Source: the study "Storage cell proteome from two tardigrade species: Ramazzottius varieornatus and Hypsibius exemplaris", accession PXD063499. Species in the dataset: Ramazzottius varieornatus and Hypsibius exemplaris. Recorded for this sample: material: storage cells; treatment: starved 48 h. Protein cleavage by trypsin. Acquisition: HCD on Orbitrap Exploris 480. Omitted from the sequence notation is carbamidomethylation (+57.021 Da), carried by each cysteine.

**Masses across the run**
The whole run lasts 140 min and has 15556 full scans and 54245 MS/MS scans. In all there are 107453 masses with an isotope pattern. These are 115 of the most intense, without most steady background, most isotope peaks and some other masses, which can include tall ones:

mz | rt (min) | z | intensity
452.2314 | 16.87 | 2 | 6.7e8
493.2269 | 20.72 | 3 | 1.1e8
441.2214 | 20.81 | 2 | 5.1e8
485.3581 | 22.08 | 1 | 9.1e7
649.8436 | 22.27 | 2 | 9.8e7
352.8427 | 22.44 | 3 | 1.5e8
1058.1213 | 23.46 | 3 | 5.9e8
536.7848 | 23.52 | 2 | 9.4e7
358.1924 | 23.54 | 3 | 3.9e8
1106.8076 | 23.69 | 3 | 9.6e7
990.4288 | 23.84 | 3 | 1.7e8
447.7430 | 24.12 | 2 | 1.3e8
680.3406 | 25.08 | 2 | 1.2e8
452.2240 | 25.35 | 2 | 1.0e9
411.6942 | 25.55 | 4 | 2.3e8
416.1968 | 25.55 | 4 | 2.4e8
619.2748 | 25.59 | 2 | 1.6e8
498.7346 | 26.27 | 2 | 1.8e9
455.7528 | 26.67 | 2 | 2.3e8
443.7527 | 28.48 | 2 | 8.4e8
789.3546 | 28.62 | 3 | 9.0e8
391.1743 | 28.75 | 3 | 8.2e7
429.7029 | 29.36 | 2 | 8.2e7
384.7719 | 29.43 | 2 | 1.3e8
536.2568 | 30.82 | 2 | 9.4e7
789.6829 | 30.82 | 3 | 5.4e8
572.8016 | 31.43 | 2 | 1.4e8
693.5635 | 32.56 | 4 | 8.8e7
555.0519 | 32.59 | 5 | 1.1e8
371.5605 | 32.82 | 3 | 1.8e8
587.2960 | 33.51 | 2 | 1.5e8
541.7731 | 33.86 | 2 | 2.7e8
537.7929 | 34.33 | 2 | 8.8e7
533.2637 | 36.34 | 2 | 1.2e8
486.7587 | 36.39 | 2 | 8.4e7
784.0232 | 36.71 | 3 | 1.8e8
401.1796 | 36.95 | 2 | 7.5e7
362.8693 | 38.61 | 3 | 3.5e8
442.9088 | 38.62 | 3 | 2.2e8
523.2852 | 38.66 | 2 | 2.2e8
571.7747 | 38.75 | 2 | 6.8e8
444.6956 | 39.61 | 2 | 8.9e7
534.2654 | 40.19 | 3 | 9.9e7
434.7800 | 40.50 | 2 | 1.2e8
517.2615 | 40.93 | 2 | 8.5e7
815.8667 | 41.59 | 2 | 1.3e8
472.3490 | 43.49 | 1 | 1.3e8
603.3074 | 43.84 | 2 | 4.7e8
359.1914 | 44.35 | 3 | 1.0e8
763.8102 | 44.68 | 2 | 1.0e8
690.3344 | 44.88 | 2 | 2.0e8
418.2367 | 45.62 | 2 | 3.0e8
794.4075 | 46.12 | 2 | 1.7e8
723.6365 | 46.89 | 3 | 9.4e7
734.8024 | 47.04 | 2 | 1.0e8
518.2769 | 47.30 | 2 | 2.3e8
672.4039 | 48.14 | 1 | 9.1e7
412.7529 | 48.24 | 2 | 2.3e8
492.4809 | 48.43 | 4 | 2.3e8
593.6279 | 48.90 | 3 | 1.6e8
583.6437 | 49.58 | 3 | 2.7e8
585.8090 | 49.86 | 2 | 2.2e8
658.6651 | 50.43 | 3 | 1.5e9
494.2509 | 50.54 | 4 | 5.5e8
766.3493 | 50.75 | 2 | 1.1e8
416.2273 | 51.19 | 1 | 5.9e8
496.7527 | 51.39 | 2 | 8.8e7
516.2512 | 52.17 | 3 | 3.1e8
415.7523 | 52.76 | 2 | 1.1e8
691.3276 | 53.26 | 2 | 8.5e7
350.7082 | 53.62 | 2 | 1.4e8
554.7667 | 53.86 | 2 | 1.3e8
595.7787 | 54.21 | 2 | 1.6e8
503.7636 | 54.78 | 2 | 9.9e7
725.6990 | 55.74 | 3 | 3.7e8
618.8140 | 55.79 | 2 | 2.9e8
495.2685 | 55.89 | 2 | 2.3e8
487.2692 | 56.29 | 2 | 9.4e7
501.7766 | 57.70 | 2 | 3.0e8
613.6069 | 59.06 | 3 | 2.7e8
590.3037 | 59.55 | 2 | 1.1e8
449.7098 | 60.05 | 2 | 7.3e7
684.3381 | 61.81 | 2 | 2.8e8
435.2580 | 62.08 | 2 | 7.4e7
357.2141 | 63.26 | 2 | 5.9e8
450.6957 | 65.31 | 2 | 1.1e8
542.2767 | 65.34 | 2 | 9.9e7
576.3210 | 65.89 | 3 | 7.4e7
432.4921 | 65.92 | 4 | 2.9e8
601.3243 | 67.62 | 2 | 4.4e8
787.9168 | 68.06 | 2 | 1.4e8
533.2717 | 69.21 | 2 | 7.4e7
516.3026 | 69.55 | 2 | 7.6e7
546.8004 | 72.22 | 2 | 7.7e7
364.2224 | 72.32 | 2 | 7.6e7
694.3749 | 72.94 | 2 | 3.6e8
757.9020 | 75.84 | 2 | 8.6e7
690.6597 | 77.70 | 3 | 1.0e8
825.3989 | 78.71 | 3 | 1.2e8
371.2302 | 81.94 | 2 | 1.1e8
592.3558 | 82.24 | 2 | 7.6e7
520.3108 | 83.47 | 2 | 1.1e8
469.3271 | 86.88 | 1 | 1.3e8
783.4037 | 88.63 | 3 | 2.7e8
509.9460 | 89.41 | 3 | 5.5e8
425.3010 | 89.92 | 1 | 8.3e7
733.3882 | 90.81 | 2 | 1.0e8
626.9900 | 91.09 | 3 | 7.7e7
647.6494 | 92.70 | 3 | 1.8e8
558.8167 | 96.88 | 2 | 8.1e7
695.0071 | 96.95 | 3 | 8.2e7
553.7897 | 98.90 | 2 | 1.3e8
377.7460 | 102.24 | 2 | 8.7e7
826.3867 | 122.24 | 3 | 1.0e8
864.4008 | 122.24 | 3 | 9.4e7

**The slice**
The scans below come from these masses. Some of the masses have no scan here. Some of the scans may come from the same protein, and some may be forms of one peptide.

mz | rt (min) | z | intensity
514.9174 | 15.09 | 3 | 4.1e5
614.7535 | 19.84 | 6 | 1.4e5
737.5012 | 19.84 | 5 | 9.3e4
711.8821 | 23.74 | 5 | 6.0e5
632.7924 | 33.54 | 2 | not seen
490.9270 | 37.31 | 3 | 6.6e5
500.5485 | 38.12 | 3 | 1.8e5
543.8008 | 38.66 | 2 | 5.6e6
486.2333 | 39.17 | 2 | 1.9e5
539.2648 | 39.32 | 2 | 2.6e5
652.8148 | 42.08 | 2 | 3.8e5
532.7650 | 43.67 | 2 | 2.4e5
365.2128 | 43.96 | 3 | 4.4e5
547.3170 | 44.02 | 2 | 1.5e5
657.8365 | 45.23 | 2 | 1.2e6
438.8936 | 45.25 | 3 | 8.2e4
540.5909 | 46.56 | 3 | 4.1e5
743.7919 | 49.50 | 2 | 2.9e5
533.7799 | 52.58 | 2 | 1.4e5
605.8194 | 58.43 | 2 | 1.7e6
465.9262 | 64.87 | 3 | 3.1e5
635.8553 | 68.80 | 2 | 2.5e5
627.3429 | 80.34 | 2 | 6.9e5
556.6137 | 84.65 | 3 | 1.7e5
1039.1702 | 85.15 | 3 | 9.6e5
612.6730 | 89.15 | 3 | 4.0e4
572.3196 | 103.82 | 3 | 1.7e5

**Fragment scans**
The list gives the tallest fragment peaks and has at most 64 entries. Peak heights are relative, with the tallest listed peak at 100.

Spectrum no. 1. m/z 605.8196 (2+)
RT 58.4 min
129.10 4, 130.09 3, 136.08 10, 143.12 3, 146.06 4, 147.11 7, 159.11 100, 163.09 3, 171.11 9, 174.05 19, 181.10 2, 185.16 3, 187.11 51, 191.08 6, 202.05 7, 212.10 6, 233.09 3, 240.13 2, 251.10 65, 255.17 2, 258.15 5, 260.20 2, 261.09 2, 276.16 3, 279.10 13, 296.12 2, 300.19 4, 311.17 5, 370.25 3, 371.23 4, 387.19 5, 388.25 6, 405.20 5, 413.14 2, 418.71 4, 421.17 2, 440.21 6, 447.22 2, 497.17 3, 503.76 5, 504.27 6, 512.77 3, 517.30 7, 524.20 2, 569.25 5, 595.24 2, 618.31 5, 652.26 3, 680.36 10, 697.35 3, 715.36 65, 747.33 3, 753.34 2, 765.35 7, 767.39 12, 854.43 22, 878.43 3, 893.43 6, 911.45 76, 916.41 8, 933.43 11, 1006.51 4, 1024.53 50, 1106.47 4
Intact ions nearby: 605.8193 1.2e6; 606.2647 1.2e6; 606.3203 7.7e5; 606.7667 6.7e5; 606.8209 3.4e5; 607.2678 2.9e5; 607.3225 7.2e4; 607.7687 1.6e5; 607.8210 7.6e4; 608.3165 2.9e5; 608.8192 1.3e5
Peak labels:
y1+: 147.11
y2+: 260.20
y3+: 388.25
y4+: 517.30
y5+: 680.36
y6+: 767.39
y7+: 854.43
y8+: 911.45
y9+: 1024.53
y9++: 512.77
b2+: 187.11
b3+: 300.19
y1-H2O+: 129.10
y1-NH3+: 130.09
y3-H2O+: 370.25
y3-NH3+: 371.23
y7-H2O++: 418.71
y8-H2O+: 893.43
y8-H2O++: 447.22
y9-H2O+: 1006.51
y9-H2O++: 503.76
b9-H2O+: 933.43
a2+: 159.11
int(LG-CO): 143.12
int(LG): 171.11
int(SY-H2O): 233.09
int(LGS-H2O): 240.13
int(SY): 251.10
int(LGS): 258.15
int(YEQ): 421.17
immonium Y: 136.08
y9-H2O++ M+1: 504.27
Possible peptides:
1. SVLGSSYEQIK: firm, 99%

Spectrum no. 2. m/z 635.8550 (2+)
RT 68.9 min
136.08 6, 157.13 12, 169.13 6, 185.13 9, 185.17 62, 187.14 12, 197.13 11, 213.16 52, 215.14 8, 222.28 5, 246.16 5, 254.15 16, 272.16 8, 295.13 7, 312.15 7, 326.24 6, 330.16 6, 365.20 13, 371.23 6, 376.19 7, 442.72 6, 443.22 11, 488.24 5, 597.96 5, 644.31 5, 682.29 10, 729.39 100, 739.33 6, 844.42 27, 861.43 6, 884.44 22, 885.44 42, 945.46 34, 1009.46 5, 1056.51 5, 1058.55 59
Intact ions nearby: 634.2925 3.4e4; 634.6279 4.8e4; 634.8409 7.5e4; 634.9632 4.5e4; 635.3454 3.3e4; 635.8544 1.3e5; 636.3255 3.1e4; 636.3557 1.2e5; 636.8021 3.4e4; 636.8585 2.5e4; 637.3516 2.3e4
Peak labels:
y6+: 729.39
y6++: 365.20
y7+: 844.42
y8+: 945.46
y9+: 1058.55
b2+: 213.16
b3+: 326.24
a2+: 185.17
int(LT-CO): 187.14
int(LT-H2O): 197.13
int(LT): 215.14
int(LTD-H2O): 312.15
int(LTD): 330.16
Possible peptides:
1. LVLTDPEINTR: fair, 80%

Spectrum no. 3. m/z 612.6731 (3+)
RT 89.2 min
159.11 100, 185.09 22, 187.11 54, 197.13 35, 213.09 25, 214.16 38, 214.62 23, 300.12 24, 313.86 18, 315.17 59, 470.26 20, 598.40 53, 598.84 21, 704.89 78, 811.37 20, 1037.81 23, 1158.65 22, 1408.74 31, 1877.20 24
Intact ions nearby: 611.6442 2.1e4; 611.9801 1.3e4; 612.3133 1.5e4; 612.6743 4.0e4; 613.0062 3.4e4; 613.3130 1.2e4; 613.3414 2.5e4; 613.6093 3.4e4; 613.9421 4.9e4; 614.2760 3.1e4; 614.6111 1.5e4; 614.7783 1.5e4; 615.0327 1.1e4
Peak labels:
y5+: 598.40
y10++: 598.84
y12+: 1408.74
y12++: 704.89
b2+: 187.11
b3+: 315.17
a2+: 159.11
int(PD-CO): 185.09
int(PD): 213.09
int(PDS): 300.12
Possible peptides:
1. SVQIPDSFNIHPQLLK: good, 90%

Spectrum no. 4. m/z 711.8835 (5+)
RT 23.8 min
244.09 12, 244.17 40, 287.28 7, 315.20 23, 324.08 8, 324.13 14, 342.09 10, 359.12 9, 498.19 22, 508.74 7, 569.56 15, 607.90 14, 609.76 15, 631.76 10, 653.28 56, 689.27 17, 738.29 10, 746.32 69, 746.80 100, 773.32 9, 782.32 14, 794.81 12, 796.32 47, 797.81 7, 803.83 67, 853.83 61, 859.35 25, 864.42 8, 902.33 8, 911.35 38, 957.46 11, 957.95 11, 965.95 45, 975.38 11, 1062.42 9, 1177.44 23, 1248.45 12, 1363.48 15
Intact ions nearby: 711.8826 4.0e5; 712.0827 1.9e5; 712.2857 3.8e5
Peak labels:
y2+: 244.17
y3+: 315.20
y9++: 508.74
y11++: 609.76
y12++: 653.28
y14++: 746.32
y15++: 803.83
b3+: 324.13
b12++: 631.76
b13++: 689.27
b14++: 746.80
b14+++: 498.19
b15++: 796.32
b16++: 853.83
b16+++: 569.56
b17++: 911.35
b17+++: 607.90
b18++: 975.38
b26++: 1363.48
y15-H2O++: 794.81
y16-NH3++: 859.35
b17-H2O++: 902.33
int(QD): 244.09
Possible peptides:
1. AHDHSSSSTSHQDDVDDQDADSSDADREDDAPK: good, 90%

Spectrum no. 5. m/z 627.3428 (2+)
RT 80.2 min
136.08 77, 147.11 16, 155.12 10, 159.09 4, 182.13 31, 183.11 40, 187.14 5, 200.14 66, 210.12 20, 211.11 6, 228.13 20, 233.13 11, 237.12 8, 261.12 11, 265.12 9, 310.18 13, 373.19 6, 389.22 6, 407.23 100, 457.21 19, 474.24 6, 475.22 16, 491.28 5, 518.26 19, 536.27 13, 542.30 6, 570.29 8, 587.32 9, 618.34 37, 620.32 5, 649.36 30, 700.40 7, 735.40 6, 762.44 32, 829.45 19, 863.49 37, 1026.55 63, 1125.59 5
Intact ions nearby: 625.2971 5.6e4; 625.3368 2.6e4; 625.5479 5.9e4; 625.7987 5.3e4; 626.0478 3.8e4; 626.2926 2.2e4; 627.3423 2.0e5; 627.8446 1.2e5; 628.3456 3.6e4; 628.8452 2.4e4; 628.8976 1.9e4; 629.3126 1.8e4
Peak labels:
y1+: 147.11
y2+: 310.18
y3+: 407.23
y4+: 536.27
y5+: 649.36
y6+: 762.44
y7+: 863.49
y8+: 1026.55
b2+: 228.13
y3-H2O+: 389.22
y4-H2O+: 518.26
b2-H2O+: 210.12
b2-NH3+: 211.11
b3-H2O+: 373.19
b4-H2O+: 474.24
b4-NH3+: 475.22
b5-H2O+: 587.32
b6-H2O+: 700.40
b7-H2O+: 829.45
a2+: 200.14
precursor-H2O++: 618.34
int(PY-CO): 233.13
int(YT-CO): 237.12
int(PY): 261.12
int(YT): 265.12
int(YTLL): 491.28
immonium Y: 136.08
Possible peptides:
1. QVYTLLEPYK: firm, 99%

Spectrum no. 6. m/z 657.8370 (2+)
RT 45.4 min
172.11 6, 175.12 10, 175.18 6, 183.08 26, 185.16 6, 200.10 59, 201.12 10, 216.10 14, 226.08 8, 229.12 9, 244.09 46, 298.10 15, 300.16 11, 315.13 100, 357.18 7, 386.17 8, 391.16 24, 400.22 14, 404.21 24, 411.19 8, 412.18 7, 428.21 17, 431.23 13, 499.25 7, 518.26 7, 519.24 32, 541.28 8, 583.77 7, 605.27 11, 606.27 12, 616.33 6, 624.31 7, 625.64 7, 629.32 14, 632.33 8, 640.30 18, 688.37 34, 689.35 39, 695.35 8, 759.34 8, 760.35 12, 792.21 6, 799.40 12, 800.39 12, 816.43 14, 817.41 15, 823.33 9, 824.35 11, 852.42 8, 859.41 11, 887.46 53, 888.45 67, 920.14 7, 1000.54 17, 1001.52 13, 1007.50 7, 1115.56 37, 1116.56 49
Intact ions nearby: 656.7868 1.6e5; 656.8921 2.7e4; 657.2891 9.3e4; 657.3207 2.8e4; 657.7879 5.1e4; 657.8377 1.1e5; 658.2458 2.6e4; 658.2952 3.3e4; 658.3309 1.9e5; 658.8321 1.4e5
Peak labels:
y4+: 404.21
y5+: 518.26
y7+: 688.37
y8+: 816.43
y9+: 887.46
y10+: 1000.54
y11+: 1115.56
b2+: 200.10
b3+: 315.13
b4+: 428.21
b5+: 499.25
y8-NH3+: 799.40
b2-NH3+: 183.08
b3-NH3+: 298.10
b4-NH3+: 411.19
a2+: 172.11
a4+: 400.22
int(DI-CO): 201.12
int(QD-CO): 216.10
int(DI): 229.12
int(QD): 244.09
int(DIA): 300.16
int(QDI): 357.18
y11+ M+1: 1116.56
Possible peptides:
1. AQDIAQGLNGAEK: firm, 99%

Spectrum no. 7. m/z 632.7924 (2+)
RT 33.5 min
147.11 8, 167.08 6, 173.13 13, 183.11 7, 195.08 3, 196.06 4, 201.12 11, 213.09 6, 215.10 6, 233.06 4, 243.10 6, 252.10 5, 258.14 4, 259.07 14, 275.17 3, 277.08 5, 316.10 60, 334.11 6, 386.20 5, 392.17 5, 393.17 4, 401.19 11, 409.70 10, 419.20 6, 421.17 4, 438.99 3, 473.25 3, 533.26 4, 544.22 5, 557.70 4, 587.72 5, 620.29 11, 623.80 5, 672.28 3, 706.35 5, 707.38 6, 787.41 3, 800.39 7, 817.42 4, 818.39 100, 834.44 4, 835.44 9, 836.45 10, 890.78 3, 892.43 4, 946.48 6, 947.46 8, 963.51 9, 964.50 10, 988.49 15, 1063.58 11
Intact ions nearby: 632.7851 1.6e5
Peak labels:
y1+: 147.11
y2+: 275.17
y4+: 533.26
y5+: 620.29
y7+: 818.39
y7++: 409.70
y9+: 988.49
b2+: 277.08
b3+: 334.11
y2-NH3+: 258.14
y3-H2O+: 386.20
y7-H2O+: 800.39
y7-NH3++: 401.19
b2-CH4SO+: 213.09
b2-H2O+: 259.07
b3-H2O+: 316.10
Possible peptides:
1. EM[Oxidation]GLPTSEEQK: good, 90%

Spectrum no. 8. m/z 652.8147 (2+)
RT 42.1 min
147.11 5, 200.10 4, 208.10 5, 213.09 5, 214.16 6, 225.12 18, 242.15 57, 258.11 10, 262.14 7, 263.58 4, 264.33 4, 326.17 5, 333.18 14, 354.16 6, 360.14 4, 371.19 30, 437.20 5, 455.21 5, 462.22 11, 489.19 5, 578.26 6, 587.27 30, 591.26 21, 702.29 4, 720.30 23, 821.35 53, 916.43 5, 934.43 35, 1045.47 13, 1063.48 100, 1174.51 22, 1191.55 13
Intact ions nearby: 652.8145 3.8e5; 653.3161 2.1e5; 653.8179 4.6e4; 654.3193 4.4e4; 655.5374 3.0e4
Peak labels:
y1+: 147.11
y2+: 262.14
y3+: 333.18
y4+: 462.22
y5+: 591.26
y6+: 720.30
y7+: 821.35
y8+: 934.43
y9+: 1063.48
y10+: 1191.55
b2+: 242.15
b3+: 371.19
y6-H2O+: 702.29
y8-H2O+: 916.43
y9-H2O+: 1045.47
y10-NH3+: 1174.51
y10-H2O++: 587.27
b2-NH3+: 225.12
b3-NH3+: 354.16
a2+: 214.16
int(QE): 258.11
int(TEE): 360.14
Possible peptides:
1. IQELTEEEADK: firm, 99%

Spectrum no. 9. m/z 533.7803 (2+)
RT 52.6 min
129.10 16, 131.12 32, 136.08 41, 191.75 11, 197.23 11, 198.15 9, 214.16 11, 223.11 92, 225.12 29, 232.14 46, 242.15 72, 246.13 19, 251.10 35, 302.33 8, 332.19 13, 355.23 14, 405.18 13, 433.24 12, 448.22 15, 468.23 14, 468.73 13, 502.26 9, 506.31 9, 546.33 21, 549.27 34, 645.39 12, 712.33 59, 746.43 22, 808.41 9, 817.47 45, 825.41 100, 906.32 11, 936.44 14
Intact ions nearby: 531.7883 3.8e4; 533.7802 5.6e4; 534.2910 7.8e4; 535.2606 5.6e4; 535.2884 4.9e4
Peak labels:
y2+: 232.14
y4+: 448.22
y5+: 549.27
y6+: 712.33
y7+: 825.41
b2+: 242.15
b3+: 355.23
y8-NH3+: 936.44
y8-H2O++: 468.23
y8-NH3++: 468.73
b2-NH3+: 225.12
a2+: 214.16
immonium Y: 136.08
Possible peptides:
1. IQLYTTDGR: firm, 99%
Probably co-isolated: SYATVITGAGK, charge 2, m/z 534.29; its peaks: b2+ 251.10, y4+ 332.19, y5+ 433.24, y6+ 546.33, y7+ 645.39, y9+ 817.47

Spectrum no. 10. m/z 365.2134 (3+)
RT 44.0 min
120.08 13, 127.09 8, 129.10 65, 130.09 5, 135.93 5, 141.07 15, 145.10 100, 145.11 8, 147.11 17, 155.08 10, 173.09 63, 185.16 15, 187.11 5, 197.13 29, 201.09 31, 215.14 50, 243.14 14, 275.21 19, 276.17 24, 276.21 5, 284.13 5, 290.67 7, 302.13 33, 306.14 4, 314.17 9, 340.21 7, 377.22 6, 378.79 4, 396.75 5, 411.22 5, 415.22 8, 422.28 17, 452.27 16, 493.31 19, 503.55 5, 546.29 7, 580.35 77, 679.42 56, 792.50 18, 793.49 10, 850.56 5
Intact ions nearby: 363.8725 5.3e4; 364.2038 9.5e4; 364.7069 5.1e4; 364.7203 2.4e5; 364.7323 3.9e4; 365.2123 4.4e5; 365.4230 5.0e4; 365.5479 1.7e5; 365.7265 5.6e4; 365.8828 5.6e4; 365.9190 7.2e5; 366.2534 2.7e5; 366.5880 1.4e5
Peak labels:
y1+: 147.11
y2+: 275.21
y3+: 422.28
y4+: 493.31
y5+: 580.35
y5++: 290.67
y6+: 679.42
y6++: 340.21
y7+: 792.50
y7++: 396.75
b2+: 173.09
b3+: 302.13
b4+: 415.22
y1-H2O+: 129.10
y1-NH3+: 130.09
y8-H2O++: 452.27
b2-H2O+: 155.08
b3-H2O+: 284.13
a2+: 145.10
int(VS): 187.11
int(AE): 201.09
int(EI-CO): 215.14
int(EI): 243.14
int(FK): 276.17
int(AEI): 314.17
immonium F: 120.08
Possible peptides:
1. TAEIVSAFKK: firm, 99%

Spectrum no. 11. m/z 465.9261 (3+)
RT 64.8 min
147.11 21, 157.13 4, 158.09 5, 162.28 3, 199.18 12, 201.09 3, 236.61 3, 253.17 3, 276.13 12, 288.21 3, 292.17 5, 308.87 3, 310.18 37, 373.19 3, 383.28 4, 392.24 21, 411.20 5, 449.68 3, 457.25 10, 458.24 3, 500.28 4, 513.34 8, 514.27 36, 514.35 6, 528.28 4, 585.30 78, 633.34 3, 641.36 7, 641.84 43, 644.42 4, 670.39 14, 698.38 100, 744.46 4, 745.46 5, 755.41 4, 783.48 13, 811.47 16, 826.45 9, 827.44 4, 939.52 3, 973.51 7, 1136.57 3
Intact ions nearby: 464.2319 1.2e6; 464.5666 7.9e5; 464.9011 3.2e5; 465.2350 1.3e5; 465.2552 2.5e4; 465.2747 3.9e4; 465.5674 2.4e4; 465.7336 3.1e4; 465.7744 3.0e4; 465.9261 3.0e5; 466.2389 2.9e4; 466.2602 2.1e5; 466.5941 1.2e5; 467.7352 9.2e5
Peak labels:
y1+: 147.11
y2+: 310.18
y3+: 457.25
y4+: 514.27
y5+: 585.30
y7+: 755.41
y11++: 641.84
b5+: 641.36
b6+: 698.38
b7+: 811.47
b9+: 939.52
y2-H2O+: 292.17
a2+: 199.18
a6+: 670.39
a7+: 783.48
int(AGF): 276.13
Possible peptides:
1. ILREEGIAGFYK: firm, 99%

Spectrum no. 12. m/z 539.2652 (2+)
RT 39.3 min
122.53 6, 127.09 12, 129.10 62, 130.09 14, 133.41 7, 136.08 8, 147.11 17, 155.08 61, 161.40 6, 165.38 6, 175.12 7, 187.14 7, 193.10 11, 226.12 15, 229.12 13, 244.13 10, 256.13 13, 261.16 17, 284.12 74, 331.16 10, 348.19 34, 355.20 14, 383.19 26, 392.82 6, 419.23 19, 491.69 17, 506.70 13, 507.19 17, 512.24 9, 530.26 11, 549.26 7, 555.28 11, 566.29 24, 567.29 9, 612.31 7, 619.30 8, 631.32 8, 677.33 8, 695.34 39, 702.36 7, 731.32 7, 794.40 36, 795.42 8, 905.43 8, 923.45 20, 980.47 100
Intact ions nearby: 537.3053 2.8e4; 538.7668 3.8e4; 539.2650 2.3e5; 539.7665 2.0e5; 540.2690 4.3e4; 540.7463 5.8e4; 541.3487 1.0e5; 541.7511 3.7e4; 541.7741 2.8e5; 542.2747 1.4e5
Peak labels:
y1+: 147.11
y2+: 261.16
y3+: 348.19
y4+: 419.23
y5+: 566.29
y6+: 695.34
y7+: 794.40
y8+: 923.45
y9+: 980.47
b2+: 155.08
b3+: 284.12
b4+: 383.19
b5+: 512.24
y1-H2O+: 129.10
y1-NH3+: 130.09
y2-NH3+: 244.13
y3-NH3+: 331.16
y5-NH3+: 549.26
y6-H2O+: 677.33
y8-H2O+: 905.43
a2+: 127.09
a3+: 256.13
a4+: 355.20
precursor-H2O++: 530.26
int(EV): 229.12
Possible peptides:
1. PGEVEFASNK: firm, 99%

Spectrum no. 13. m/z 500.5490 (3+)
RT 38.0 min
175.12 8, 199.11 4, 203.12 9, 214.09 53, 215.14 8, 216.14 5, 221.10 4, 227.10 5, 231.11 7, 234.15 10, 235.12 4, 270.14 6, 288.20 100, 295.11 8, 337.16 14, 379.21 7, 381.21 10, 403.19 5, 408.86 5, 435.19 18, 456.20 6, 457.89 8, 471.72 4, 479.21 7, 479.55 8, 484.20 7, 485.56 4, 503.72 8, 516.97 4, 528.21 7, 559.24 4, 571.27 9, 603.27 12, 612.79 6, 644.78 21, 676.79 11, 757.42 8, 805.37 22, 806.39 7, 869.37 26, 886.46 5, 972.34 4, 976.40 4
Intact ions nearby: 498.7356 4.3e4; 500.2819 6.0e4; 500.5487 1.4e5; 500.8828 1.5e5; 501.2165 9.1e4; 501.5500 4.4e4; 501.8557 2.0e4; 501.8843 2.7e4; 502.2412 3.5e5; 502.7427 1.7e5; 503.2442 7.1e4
Peak labels:
y2+: 234.15
y3+: 381.21
y7+: 869.37
y7++: 435.19
y8++: 503.72
y10++: 603.27
y11++: 676.79
b2+: 295.11
y2-H2O+: 216.14
y4-NH3+: 479.21
y7-CH4SO++: 403.19
y8-CH4SO++: 471.72
y9-NH3++: 559.24
y10-CH4SO++: 571.27
y11-CH4SO++: 644.78
b2-CH4SO+: 231.11
int(AQH): 337.16
int(M[Oxidation]AQH): 484.20
Possible peptides:
1. FM[Oxidation]AQHPEM[Oxidation]DFSK: firm, 99%

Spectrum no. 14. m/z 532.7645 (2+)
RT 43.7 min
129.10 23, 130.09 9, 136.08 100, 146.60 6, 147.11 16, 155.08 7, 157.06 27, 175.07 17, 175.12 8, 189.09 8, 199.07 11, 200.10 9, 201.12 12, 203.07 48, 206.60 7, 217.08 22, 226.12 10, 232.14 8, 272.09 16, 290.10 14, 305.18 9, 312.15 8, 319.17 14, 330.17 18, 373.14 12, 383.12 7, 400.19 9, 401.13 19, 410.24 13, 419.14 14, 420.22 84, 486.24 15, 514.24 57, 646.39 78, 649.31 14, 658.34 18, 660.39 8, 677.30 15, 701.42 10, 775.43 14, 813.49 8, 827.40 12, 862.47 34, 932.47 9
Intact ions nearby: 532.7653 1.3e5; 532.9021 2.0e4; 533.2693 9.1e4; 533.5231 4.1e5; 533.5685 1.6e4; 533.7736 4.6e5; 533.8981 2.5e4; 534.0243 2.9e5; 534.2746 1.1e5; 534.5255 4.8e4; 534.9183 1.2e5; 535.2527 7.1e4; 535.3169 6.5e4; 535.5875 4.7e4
Peak labels:
y1+: 175.12
y2+: 232.14
y3+: 319.17
y4+: 420.22
y6+: 646.39
y7+: 775.43
y8+: 862.47
b2+: 203.07
b3+: 290.10
b4+: 419.14
b3-H2O+: 272.09
b4-H2O+: 401.13
a2+: 175.07
int(TS): 189.09
int(SE-H2O): 199.07
int(SE): 217.08
int(SEL-H2O): 312.15
int(SEL): 330.17
Possible peptides:
1. SDSELLTSGR: firm, 99%

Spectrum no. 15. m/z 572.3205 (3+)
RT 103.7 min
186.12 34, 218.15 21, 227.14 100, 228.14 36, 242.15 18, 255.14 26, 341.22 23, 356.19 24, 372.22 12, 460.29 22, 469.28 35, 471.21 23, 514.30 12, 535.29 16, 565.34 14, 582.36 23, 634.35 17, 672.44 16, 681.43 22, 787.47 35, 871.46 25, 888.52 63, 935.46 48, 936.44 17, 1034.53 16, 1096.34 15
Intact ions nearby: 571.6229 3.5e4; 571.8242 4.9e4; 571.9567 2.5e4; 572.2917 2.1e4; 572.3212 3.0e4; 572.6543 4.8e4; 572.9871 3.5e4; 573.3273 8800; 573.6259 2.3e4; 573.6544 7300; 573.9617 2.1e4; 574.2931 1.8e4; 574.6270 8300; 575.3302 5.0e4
Peak labels:
y2+: 218.15
y5+: 535.29
y9+: 935.46
b2+: 228.14
b3+: 341.22
b4+: 469.28
b5+: 582.36
b6+: 681.43
y9-CH4SO+: 871.46
b5-NH3+: 565.34
int(AVA): 242.15
int(NLQ): 356.19
Possible peptides:
1. INLQIVVGDEVM[Oxidation]AVAK: firm, 99%

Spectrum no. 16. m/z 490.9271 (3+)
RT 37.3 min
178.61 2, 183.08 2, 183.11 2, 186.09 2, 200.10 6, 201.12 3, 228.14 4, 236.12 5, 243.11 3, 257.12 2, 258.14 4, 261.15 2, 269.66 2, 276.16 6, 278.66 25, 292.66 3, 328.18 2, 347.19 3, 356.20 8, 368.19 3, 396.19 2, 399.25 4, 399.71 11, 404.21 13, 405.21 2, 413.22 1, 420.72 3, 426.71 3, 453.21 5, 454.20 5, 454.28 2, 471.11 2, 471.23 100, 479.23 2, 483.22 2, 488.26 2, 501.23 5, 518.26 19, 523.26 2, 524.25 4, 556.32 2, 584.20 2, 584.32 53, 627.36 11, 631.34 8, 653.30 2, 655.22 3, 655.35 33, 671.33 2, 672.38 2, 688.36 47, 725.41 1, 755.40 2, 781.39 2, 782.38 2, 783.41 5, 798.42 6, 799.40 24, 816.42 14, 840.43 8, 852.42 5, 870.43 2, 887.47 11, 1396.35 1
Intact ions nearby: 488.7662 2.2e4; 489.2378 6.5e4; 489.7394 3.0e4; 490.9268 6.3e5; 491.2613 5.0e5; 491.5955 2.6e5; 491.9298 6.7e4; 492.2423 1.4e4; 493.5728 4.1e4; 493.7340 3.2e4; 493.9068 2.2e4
Compared with scan 6, the neutral mass is about 156.10 Da heavier. Shared peaks include scan 6's y4+, y5+, y7+, y8+ and y9+. Shifted by that mass: that scan's b2+ to 356.20 (b3+ here), b3+ to 471.23 (b4+ here), b4+ to 584.32 (b5+ here), b5+ to 655.35 (b6+ here).
Peak labels:
y2+: 276.16
y3+: 347.19
y4+: 404.21
y5+: 518.26
y6+: 631.34
y7+: 688.36
y8+: 816.42
y9+: 887.47
b2+: 228.14
b3+: 356.20
b3++: 178.61
b4+: 471.23
b4++: 236.12
b5+: 584.32
b5++: 292.66
b6+: 655.35
b6++: 328.18
b7+: 783.41
b8+: 840.43
b8++: 420.72
y2-H2O+: 258.14
y5-NH3+: 501.23
y7-NH3+: 671.33
y8-H2O+: 798.42
y8-NH3+: 799.40
y8-H2O++: 399.71
y9-NH3+: 870.43
b4-NH3+: 454.20
a5+: 556.32
a6+: 627.36
int(QG): 186.09
int(AQ): 200.10
int(NGA): 243.11
int(AQG): 257.12
int(QGLN): 413.22
Possible peptides:
1. RAQDIAQGLNGAEK: firm, 99%

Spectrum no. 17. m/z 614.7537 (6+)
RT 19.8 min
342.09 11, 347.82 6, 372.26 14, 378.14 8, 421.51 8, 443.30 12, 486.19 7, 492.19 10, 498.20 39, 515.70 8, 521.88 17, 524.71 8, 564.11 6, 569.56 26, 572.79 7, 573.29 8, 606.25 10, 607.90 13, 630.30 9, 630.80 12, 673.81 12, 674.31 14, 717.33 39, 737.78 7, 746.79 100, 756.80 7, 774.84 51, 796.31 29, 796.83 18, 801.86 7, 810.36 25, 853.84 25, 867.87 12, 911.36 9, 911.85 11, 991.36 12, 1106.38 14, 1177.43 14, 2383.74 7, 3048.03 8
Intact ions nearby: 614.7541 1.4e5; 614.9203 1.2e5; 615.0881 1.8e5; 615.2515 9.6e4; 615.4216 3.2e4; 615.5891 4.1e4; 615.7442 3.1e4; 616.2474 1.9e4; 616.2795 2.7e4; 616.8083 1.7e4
Against scan 4, the neutral mass is about 128.10 Da heavier. Shared peaks include scan 4's b14++, b14+++, b15++, b16++, b16+++, b17++ and b17+++. Moved by the same mass, divided by the ion's charge: scan 4's y2+ to 372.26 (y3+ here), y3+ to 443.30 (y4+ here), y9++ to 572.79 (y10++ here), y11++ to 673.81 (y12++ here), y12++ to 717.33 (y13++ here).
Peak labels:
y3+: 372.26
y4+: 443.30
y10++: 572.79
y11++: 630.30
y12++: 673.81
y13++: 717.33
y14++: 774.84
y15++: 810.36
y16++: 867.87
b12+++: 421.51
b14++: 746.79
b14+++: 498.20
b15++: 796.31
b16++: 853.84
b16+++: 569.56
b17++: 911.36
b17+++: 607.90
b14-H2O++: 737.78
y10++ M+1: 573.29
y11++ M+1: 630.80
y12++ M+1: 674.31
Possible peptides:
1. AHDHSSSSTSHQDDVDDQDADSSDADREDDAPKK: good, 90%

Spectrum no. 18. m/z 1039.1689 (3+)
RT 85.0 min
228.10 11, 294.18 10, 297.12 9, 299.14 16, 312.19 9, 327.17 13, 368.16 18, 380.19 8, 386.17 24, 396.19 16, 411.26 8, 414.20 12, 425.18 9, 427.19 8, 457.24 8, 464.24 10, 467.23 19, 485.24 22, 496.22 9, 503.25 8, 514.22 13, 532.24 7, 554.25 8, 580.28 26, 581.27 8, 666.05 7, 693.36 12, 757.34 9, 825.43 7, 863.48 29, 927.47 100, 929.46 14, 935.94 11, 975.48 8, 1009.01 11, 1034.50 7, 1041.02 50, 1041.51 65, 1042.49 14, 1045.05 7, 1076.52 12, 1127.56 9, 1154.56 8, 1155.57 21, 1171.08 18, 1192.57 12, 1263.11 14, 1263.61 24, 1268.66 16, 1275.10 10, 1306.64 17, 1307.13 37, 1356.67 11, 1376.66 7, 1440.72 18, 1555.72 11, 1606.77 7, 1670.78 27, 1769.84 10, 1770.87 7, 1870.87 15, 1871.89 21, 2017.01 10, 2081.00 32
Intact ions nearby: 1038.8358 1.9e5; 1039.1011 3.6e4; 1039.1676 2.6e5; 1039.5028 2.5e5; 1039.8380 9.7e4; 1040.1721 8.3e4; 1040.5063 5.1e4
Peak labels:
y5+: 580.28
y6+: 693.36
y8+: 927.47
y8++: 464.24
y10+: 1155.57
y11+: 1268.66
y13+: 1440.72
y14+: 1555.72
y15+: 1670.78
y16+: 1769.84
y17+: 1870.87
y17++: 935.94
y19+: 2081.00
y19++: 1041.02
y20++: 1076.52
y25++: 1263.11
y26++: 1306.64
b6+: 503.25
y15-CH4SO+: 1606.77
y19-CH4SO+: 2017.01
y19-CH4SO++: 1009.01
b4-H2O+: 299.14
b5-H2O+: 386.17
b6-H2O+: 485.24
b10-H2O+: 757.34
int(PIT-H2O): 294.18
int(PIT): 312.19
int(PITV): 411.26
y25++ M+1: 1263.61
y26++ M+1: 1307.13
y17+ M+1: 1871.89
Possible peptides:
1. ASASSVSGGASTAPITVDDGDIDIPHLGQM[Oxidation]TK at M+1: good, 90%

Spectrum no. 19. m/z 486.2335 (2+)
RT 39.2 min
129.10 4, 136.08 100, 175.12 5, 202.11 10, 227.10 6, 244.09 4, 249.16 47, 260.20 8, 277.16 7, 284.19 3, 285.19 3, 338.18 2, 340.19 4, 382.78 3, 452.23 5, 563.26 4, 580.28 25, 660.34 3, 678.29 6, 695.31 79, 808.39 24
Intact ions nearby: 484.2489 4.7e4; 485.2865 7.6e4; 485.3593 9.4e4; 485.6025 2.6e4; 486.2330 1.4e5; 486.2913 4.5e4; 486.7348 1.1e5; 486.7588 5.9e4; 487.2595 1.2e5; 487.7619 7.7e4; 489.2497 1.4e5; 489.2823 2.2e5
Peak labels:
y1+: 175.12
y2+: 338.18
y3+: 452.23
y4+: 580.28
y5+: 695.31
y6+: 808.39
b2+: 277.16
y4-NH3+: 563.26
a2+: 249.16
int(DQ): 244.09
immonium Y: 136.08
Possible peptides:
1. YLDQNYR: firm, 99%

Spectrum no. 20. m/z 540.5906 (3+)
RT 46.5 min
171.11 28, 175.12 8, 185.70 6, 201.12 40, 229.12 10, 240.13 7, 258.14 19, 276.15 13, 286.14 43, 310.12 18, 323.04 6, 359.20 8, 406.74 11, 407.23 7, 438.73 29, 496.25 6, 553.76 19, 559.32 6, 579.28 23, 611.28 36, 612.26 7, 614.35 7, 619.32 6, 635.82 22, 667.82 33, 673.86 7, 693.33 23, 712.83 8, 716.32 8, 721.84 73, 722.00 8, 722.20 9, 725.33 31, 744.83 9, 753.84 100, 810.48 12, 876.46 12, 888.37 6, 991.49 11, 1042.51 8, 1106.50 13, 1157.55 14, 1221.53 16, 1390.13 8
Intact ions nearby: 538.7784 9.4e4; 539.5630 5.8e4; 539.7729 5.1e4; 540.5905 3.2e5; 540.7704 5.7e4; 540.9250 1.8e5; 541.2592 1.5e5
Peak labels:
y2+: 276.15
y5+: 619.32
y7+: 876.46
y7++: 438.73
y8+: 991.49
y8++: 496.25
y9+: 1106.50
y9++: 553.76
y10+: 1221.53
y10++: 611.28
y11++: 667.82
y12++: 725.33
y13++: 753.84
b2+: 171.11
b3+: 286.14
y7-CH4SO++: 406.74
y10-CH4SO+: 1157.55
y10-CH4SO++: 579.28
y11-CH4SO++: 635.82
y12-CH4SO++: 693.33
y12-H2O++: 716.32
y13-CH4SO++: 721.84
y13-H2O++: 744.83
a3+: 258.14
int(DL-CO): 201.12
int(DL): 229.12
Possible peptides:
1. LGDLDDDTRPM[Oxidation]VEK: firm, 99%

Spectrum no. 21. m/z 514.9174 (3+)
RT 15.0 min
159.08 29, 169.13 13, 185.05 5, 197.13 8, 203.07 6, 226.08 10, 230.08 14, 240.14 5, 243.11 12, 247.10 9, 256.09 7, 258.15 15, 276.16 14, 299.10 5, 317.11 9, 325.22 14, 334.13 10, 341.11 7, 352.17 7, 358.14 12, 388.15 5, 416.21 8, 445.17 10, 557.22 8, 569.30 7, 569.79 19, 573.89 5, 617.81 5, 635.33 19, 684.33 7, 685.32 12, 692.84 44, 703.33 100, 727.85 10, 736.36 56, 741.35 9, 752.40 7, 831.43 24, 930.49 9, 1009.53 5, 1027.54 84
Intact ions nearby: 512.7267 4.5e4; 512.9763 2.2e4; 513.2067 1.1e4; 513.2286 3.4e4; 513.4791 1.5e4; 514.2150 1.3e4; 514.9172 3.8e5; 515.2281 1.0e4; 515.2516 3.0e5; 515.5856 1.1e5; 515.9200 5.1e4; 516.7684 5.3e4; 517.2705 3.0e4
Peak labels:
y2+: 276.16
y6+: 703.33
y6++: 352.17
y7+: 831.43
y7++: 416.21
y8+: 930.49
y9+: 1027.54
y11++: 635.33
y12++: 692.84
y13++: 736.36
b2+: 159.08
b4+: 388.15
y2-H2O+: 258.15
y6-H2O+: 685.32
y9-H2O+: 1009.53
y10-H2O++: 569.30
y10-NH3++: 569.79
y12-NH3++: 684.33
y13-NH3++: 727.85
b3-H2O+: 256.09
int(PV-CO): 169.13
int(SD-H2O): 185.05
int(PV): 197.13
int(SD): 203.07
int(DN): 230.08
int(NQ): 243.11
int(SDN-H2O): 299.10
int(SDN): 317.11
int(PVK): 325.22
int(DNQ): 358.14
int(SDNQ): 445.17
int(PSNEE): 557.22
Possible peptides:
1. ASDNQPVKPSNEEK: firm, 99%

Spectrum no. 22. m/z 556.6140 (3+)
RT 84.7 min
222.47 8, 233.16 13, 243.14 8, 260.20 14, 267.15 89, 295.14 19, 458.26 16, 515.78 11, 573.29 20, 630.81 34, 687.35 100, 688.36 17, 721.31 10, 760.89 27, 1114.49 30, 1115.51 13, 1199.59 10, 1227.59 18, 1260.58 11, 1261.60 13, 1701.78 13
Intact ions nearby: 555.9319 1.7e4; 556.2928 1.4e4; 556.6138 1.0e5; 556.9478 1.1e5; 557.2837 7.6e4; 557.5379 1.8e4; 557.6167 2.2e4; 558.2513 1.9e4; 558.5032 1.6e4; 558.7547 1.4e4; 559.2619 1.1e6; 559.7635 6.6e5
Peak labels:
y2+: 260.20
y7++: 458.26
y8++: 515.78
y9++: 573.29
y10+: 1260.58
y10++: 630.81
y11++: 687.35
y12++: 760.89
b2+: 295.14
a2+: 267.15
int(LE): 243.14
y10+ M+1: 1261.60
Possible peptides:
1. FFLDDDERLEQIK: firm, 99%

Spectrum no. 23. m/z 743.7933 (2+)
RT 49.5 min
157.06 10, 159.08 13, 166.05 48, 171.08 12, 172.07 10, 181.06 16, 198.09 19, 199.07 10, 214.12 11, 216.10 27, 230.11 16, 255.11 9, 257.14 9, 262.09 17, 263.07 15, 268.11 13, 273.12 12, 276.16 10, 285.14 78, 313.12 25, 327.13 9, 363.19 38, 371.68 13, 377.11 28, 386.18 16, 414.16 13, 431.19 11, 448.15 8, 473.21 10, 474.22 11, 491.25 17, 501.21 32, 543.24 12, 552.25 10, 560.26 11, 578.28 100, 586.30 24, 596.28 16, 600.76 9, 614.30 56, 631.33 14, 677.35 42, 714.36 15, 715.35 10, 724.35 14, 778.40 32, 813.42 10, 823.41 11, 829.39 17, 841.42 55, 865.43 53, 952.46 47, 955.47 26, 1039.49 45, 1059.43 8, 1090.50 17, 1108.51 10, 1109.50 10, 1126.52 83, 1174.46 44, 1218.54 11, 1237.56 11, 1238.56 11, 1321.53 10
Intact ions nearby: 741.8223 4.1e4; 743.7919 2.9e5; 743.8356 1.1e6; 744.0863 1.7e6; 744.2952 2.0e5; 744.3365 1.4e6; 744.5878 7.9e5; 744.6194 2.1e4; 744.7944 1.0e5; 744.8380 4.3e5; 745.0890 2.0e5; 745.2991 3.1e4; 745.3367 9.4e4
Peak labels:
y1+: 166.05
y2+: 313.12
b4+: 473.21
b5+: 586.30
b6+: 714.36
b7+: 829.39
b9+: 1059.43
b10+: 1174.46
b11+: 1321.53
Possible peptides:
1. SNRDIQDDDDFM[Oxidation]: good, 90%

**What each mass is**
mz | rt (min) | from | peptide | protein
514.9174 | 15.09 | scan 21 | ASDNQPVKPSNEEK | Nuclear migration protein nudC (A0A1D1UHE8)
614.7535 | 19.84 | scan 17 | AHDHSSSSTSHQDDVDDQDADSSDADREDDAPKK | Uncharacterized protein (A0A1D1VN33)
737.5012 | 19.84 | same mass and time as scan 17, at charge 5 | AHDHSSSSTSHQDDVDDQDADSSDADREDDAPKK | Uncharacterized protein (A0A1D1VN33)
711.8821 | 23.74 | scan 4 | AHDHSSSSTSHQDDVDDQDADSSDADREDDAPK | Uncharacterized protein (A0A1D1VN33)
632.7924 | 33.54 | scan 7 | EM[Oxidation]GLPTSEEQK | Nuclear migration protein nudC (A0A1D1UHE8)
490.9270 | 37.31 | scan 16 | RAQDIAQGLNGAEK | Uncharacterized protein (A0A1D1V453)
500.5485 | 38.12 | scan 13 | FM[Oxidation]AQHPEM[Oxidation]DFSK | Nuclear migration protein nudC (A0A1D1UHE8)
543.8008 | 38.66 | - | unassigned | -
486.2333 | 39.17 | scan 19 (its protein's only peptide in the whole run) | YLDQNYR | nad2 (rests on one peptide)
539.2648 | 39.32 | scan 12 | PGEVEFASNK | Phosphate carrier protein, mitochondrial (A0A1D1UYB5)
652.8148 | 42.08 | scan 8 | IQELTEEEADK | Nuclear migration protein nudC (A0A1D1UHE8)
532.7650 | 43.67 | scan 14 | SDSELLTSGR | Protein-L-isoaspartate(D-aspartate) O-methyltransferase (A0A1D1V2K6)
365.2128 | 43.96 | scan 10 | TAEIVSAFKK | Uncharacterized protein (A0A1D1V453)
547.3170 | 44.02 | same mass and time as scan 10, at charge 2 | TAEIVSAFKK | Uncharacterized protein (A0A1D1V453)
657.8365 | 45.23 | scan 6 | AQDIAQGLNGAEK | Uncharacterized protein (A0A1D1V453)
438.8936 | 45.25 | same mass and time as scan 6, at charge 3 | AQDIAQGLNGAEK | Uncharacterized protein (A0A1D1V453)
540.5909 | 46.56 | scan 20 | LGDLDDDTRPM[Oxidation]VEK | Nuclear migration protein nudC (A0A1D1UHE8)
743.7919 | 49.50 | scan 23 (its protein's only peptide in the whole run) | SNRDIQDDDDFM[Oxidation] | Coiled-coil domain-containing protein 25 (A0A1D1V6W0) (rests on one peptide)
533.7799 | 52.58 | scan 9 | IQLYTTDGR | Protein-L-isoaspartate(D-aspartate) O-methyltransferase (A0A1D1V2K6)
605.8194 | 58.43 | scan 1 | SVLGSSYEQIK | Uncharacterized protein (A0A1D1V453)
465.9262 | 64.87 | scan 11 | ILREEGIAGFYK | Phosphate carrier protein, mitochondrial (A0A1D1UYB5)
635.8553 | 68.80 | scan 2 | LVLTDPEINTR (uncertain) | Nuclear migration protein nudC (A0A1D1UHE8), if the peptide is right
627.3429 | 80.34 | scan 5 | QVYTLLEPYK | Uncharacterized protein (A0A1D1V453)
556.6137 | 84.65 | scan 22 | FFLDDDERLEQIK | Tryptophan--tRNA ligase, cytoplasmic (A0A1D1VIS3)
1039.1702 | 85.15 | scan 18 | ASASSVSGGASTAPITVDDGDIDIPHLGQM[Oxidation]TK at M+1 | Uncharacterized protein (A0A1D1VN33)
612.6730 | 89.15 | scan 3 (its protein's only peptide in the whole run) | SVQIPDSFNIHPQLLK | Transketolase-like pyrimidine-binding domain-containing protein (A0A1D1VNK4) (rests on one peptide)
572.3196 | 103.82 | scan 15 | INLQIVVGDEVM[Oxidation]AVAK | Uncharacterized protein (A0A1D1V453)

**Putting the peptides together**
- Scans 1, 5, 6, 10, 15 and 16: 6 peptides of Uncharacterized protein (RvY_06465-1, A0A1D1V453). These scans cover residues 15-24, 38-53, 68-81 and 105-125 of its 137 residues.
- Scans 4, 17 and 18: 3 peptides of Uncharacterized protein (RvY_13511-1, A0A1D1VN33). These scans cover residues 198-229 and 277-310 of its 326 residues.
- Scans 7, 8, 13, 20 and 21: 5 peptides of Nuclear migration protein nudC (RvY_01499-1, A0A1D1UHE8). These scans cover residues 107-117, 127-140, 279-292, 301-311 and 319-330 of its 334 residues. Scan 2 may belong here too.
- Scans 9 and 14: 2 peptides of Protein-L-isoaspartate(D-aspartate) O-methyltransferase (RvY_04746-1, A0A1D1V2K6). These scans cover residues 176-194 of its 286 residues.
- Scans 11 and 12: 2 peptides of Phosphate carrier protein, mitochondrial (RvY_05318-1, A0A1D1UYB5). These scans cover residues 61-70 and 214-225 of its 373 residues.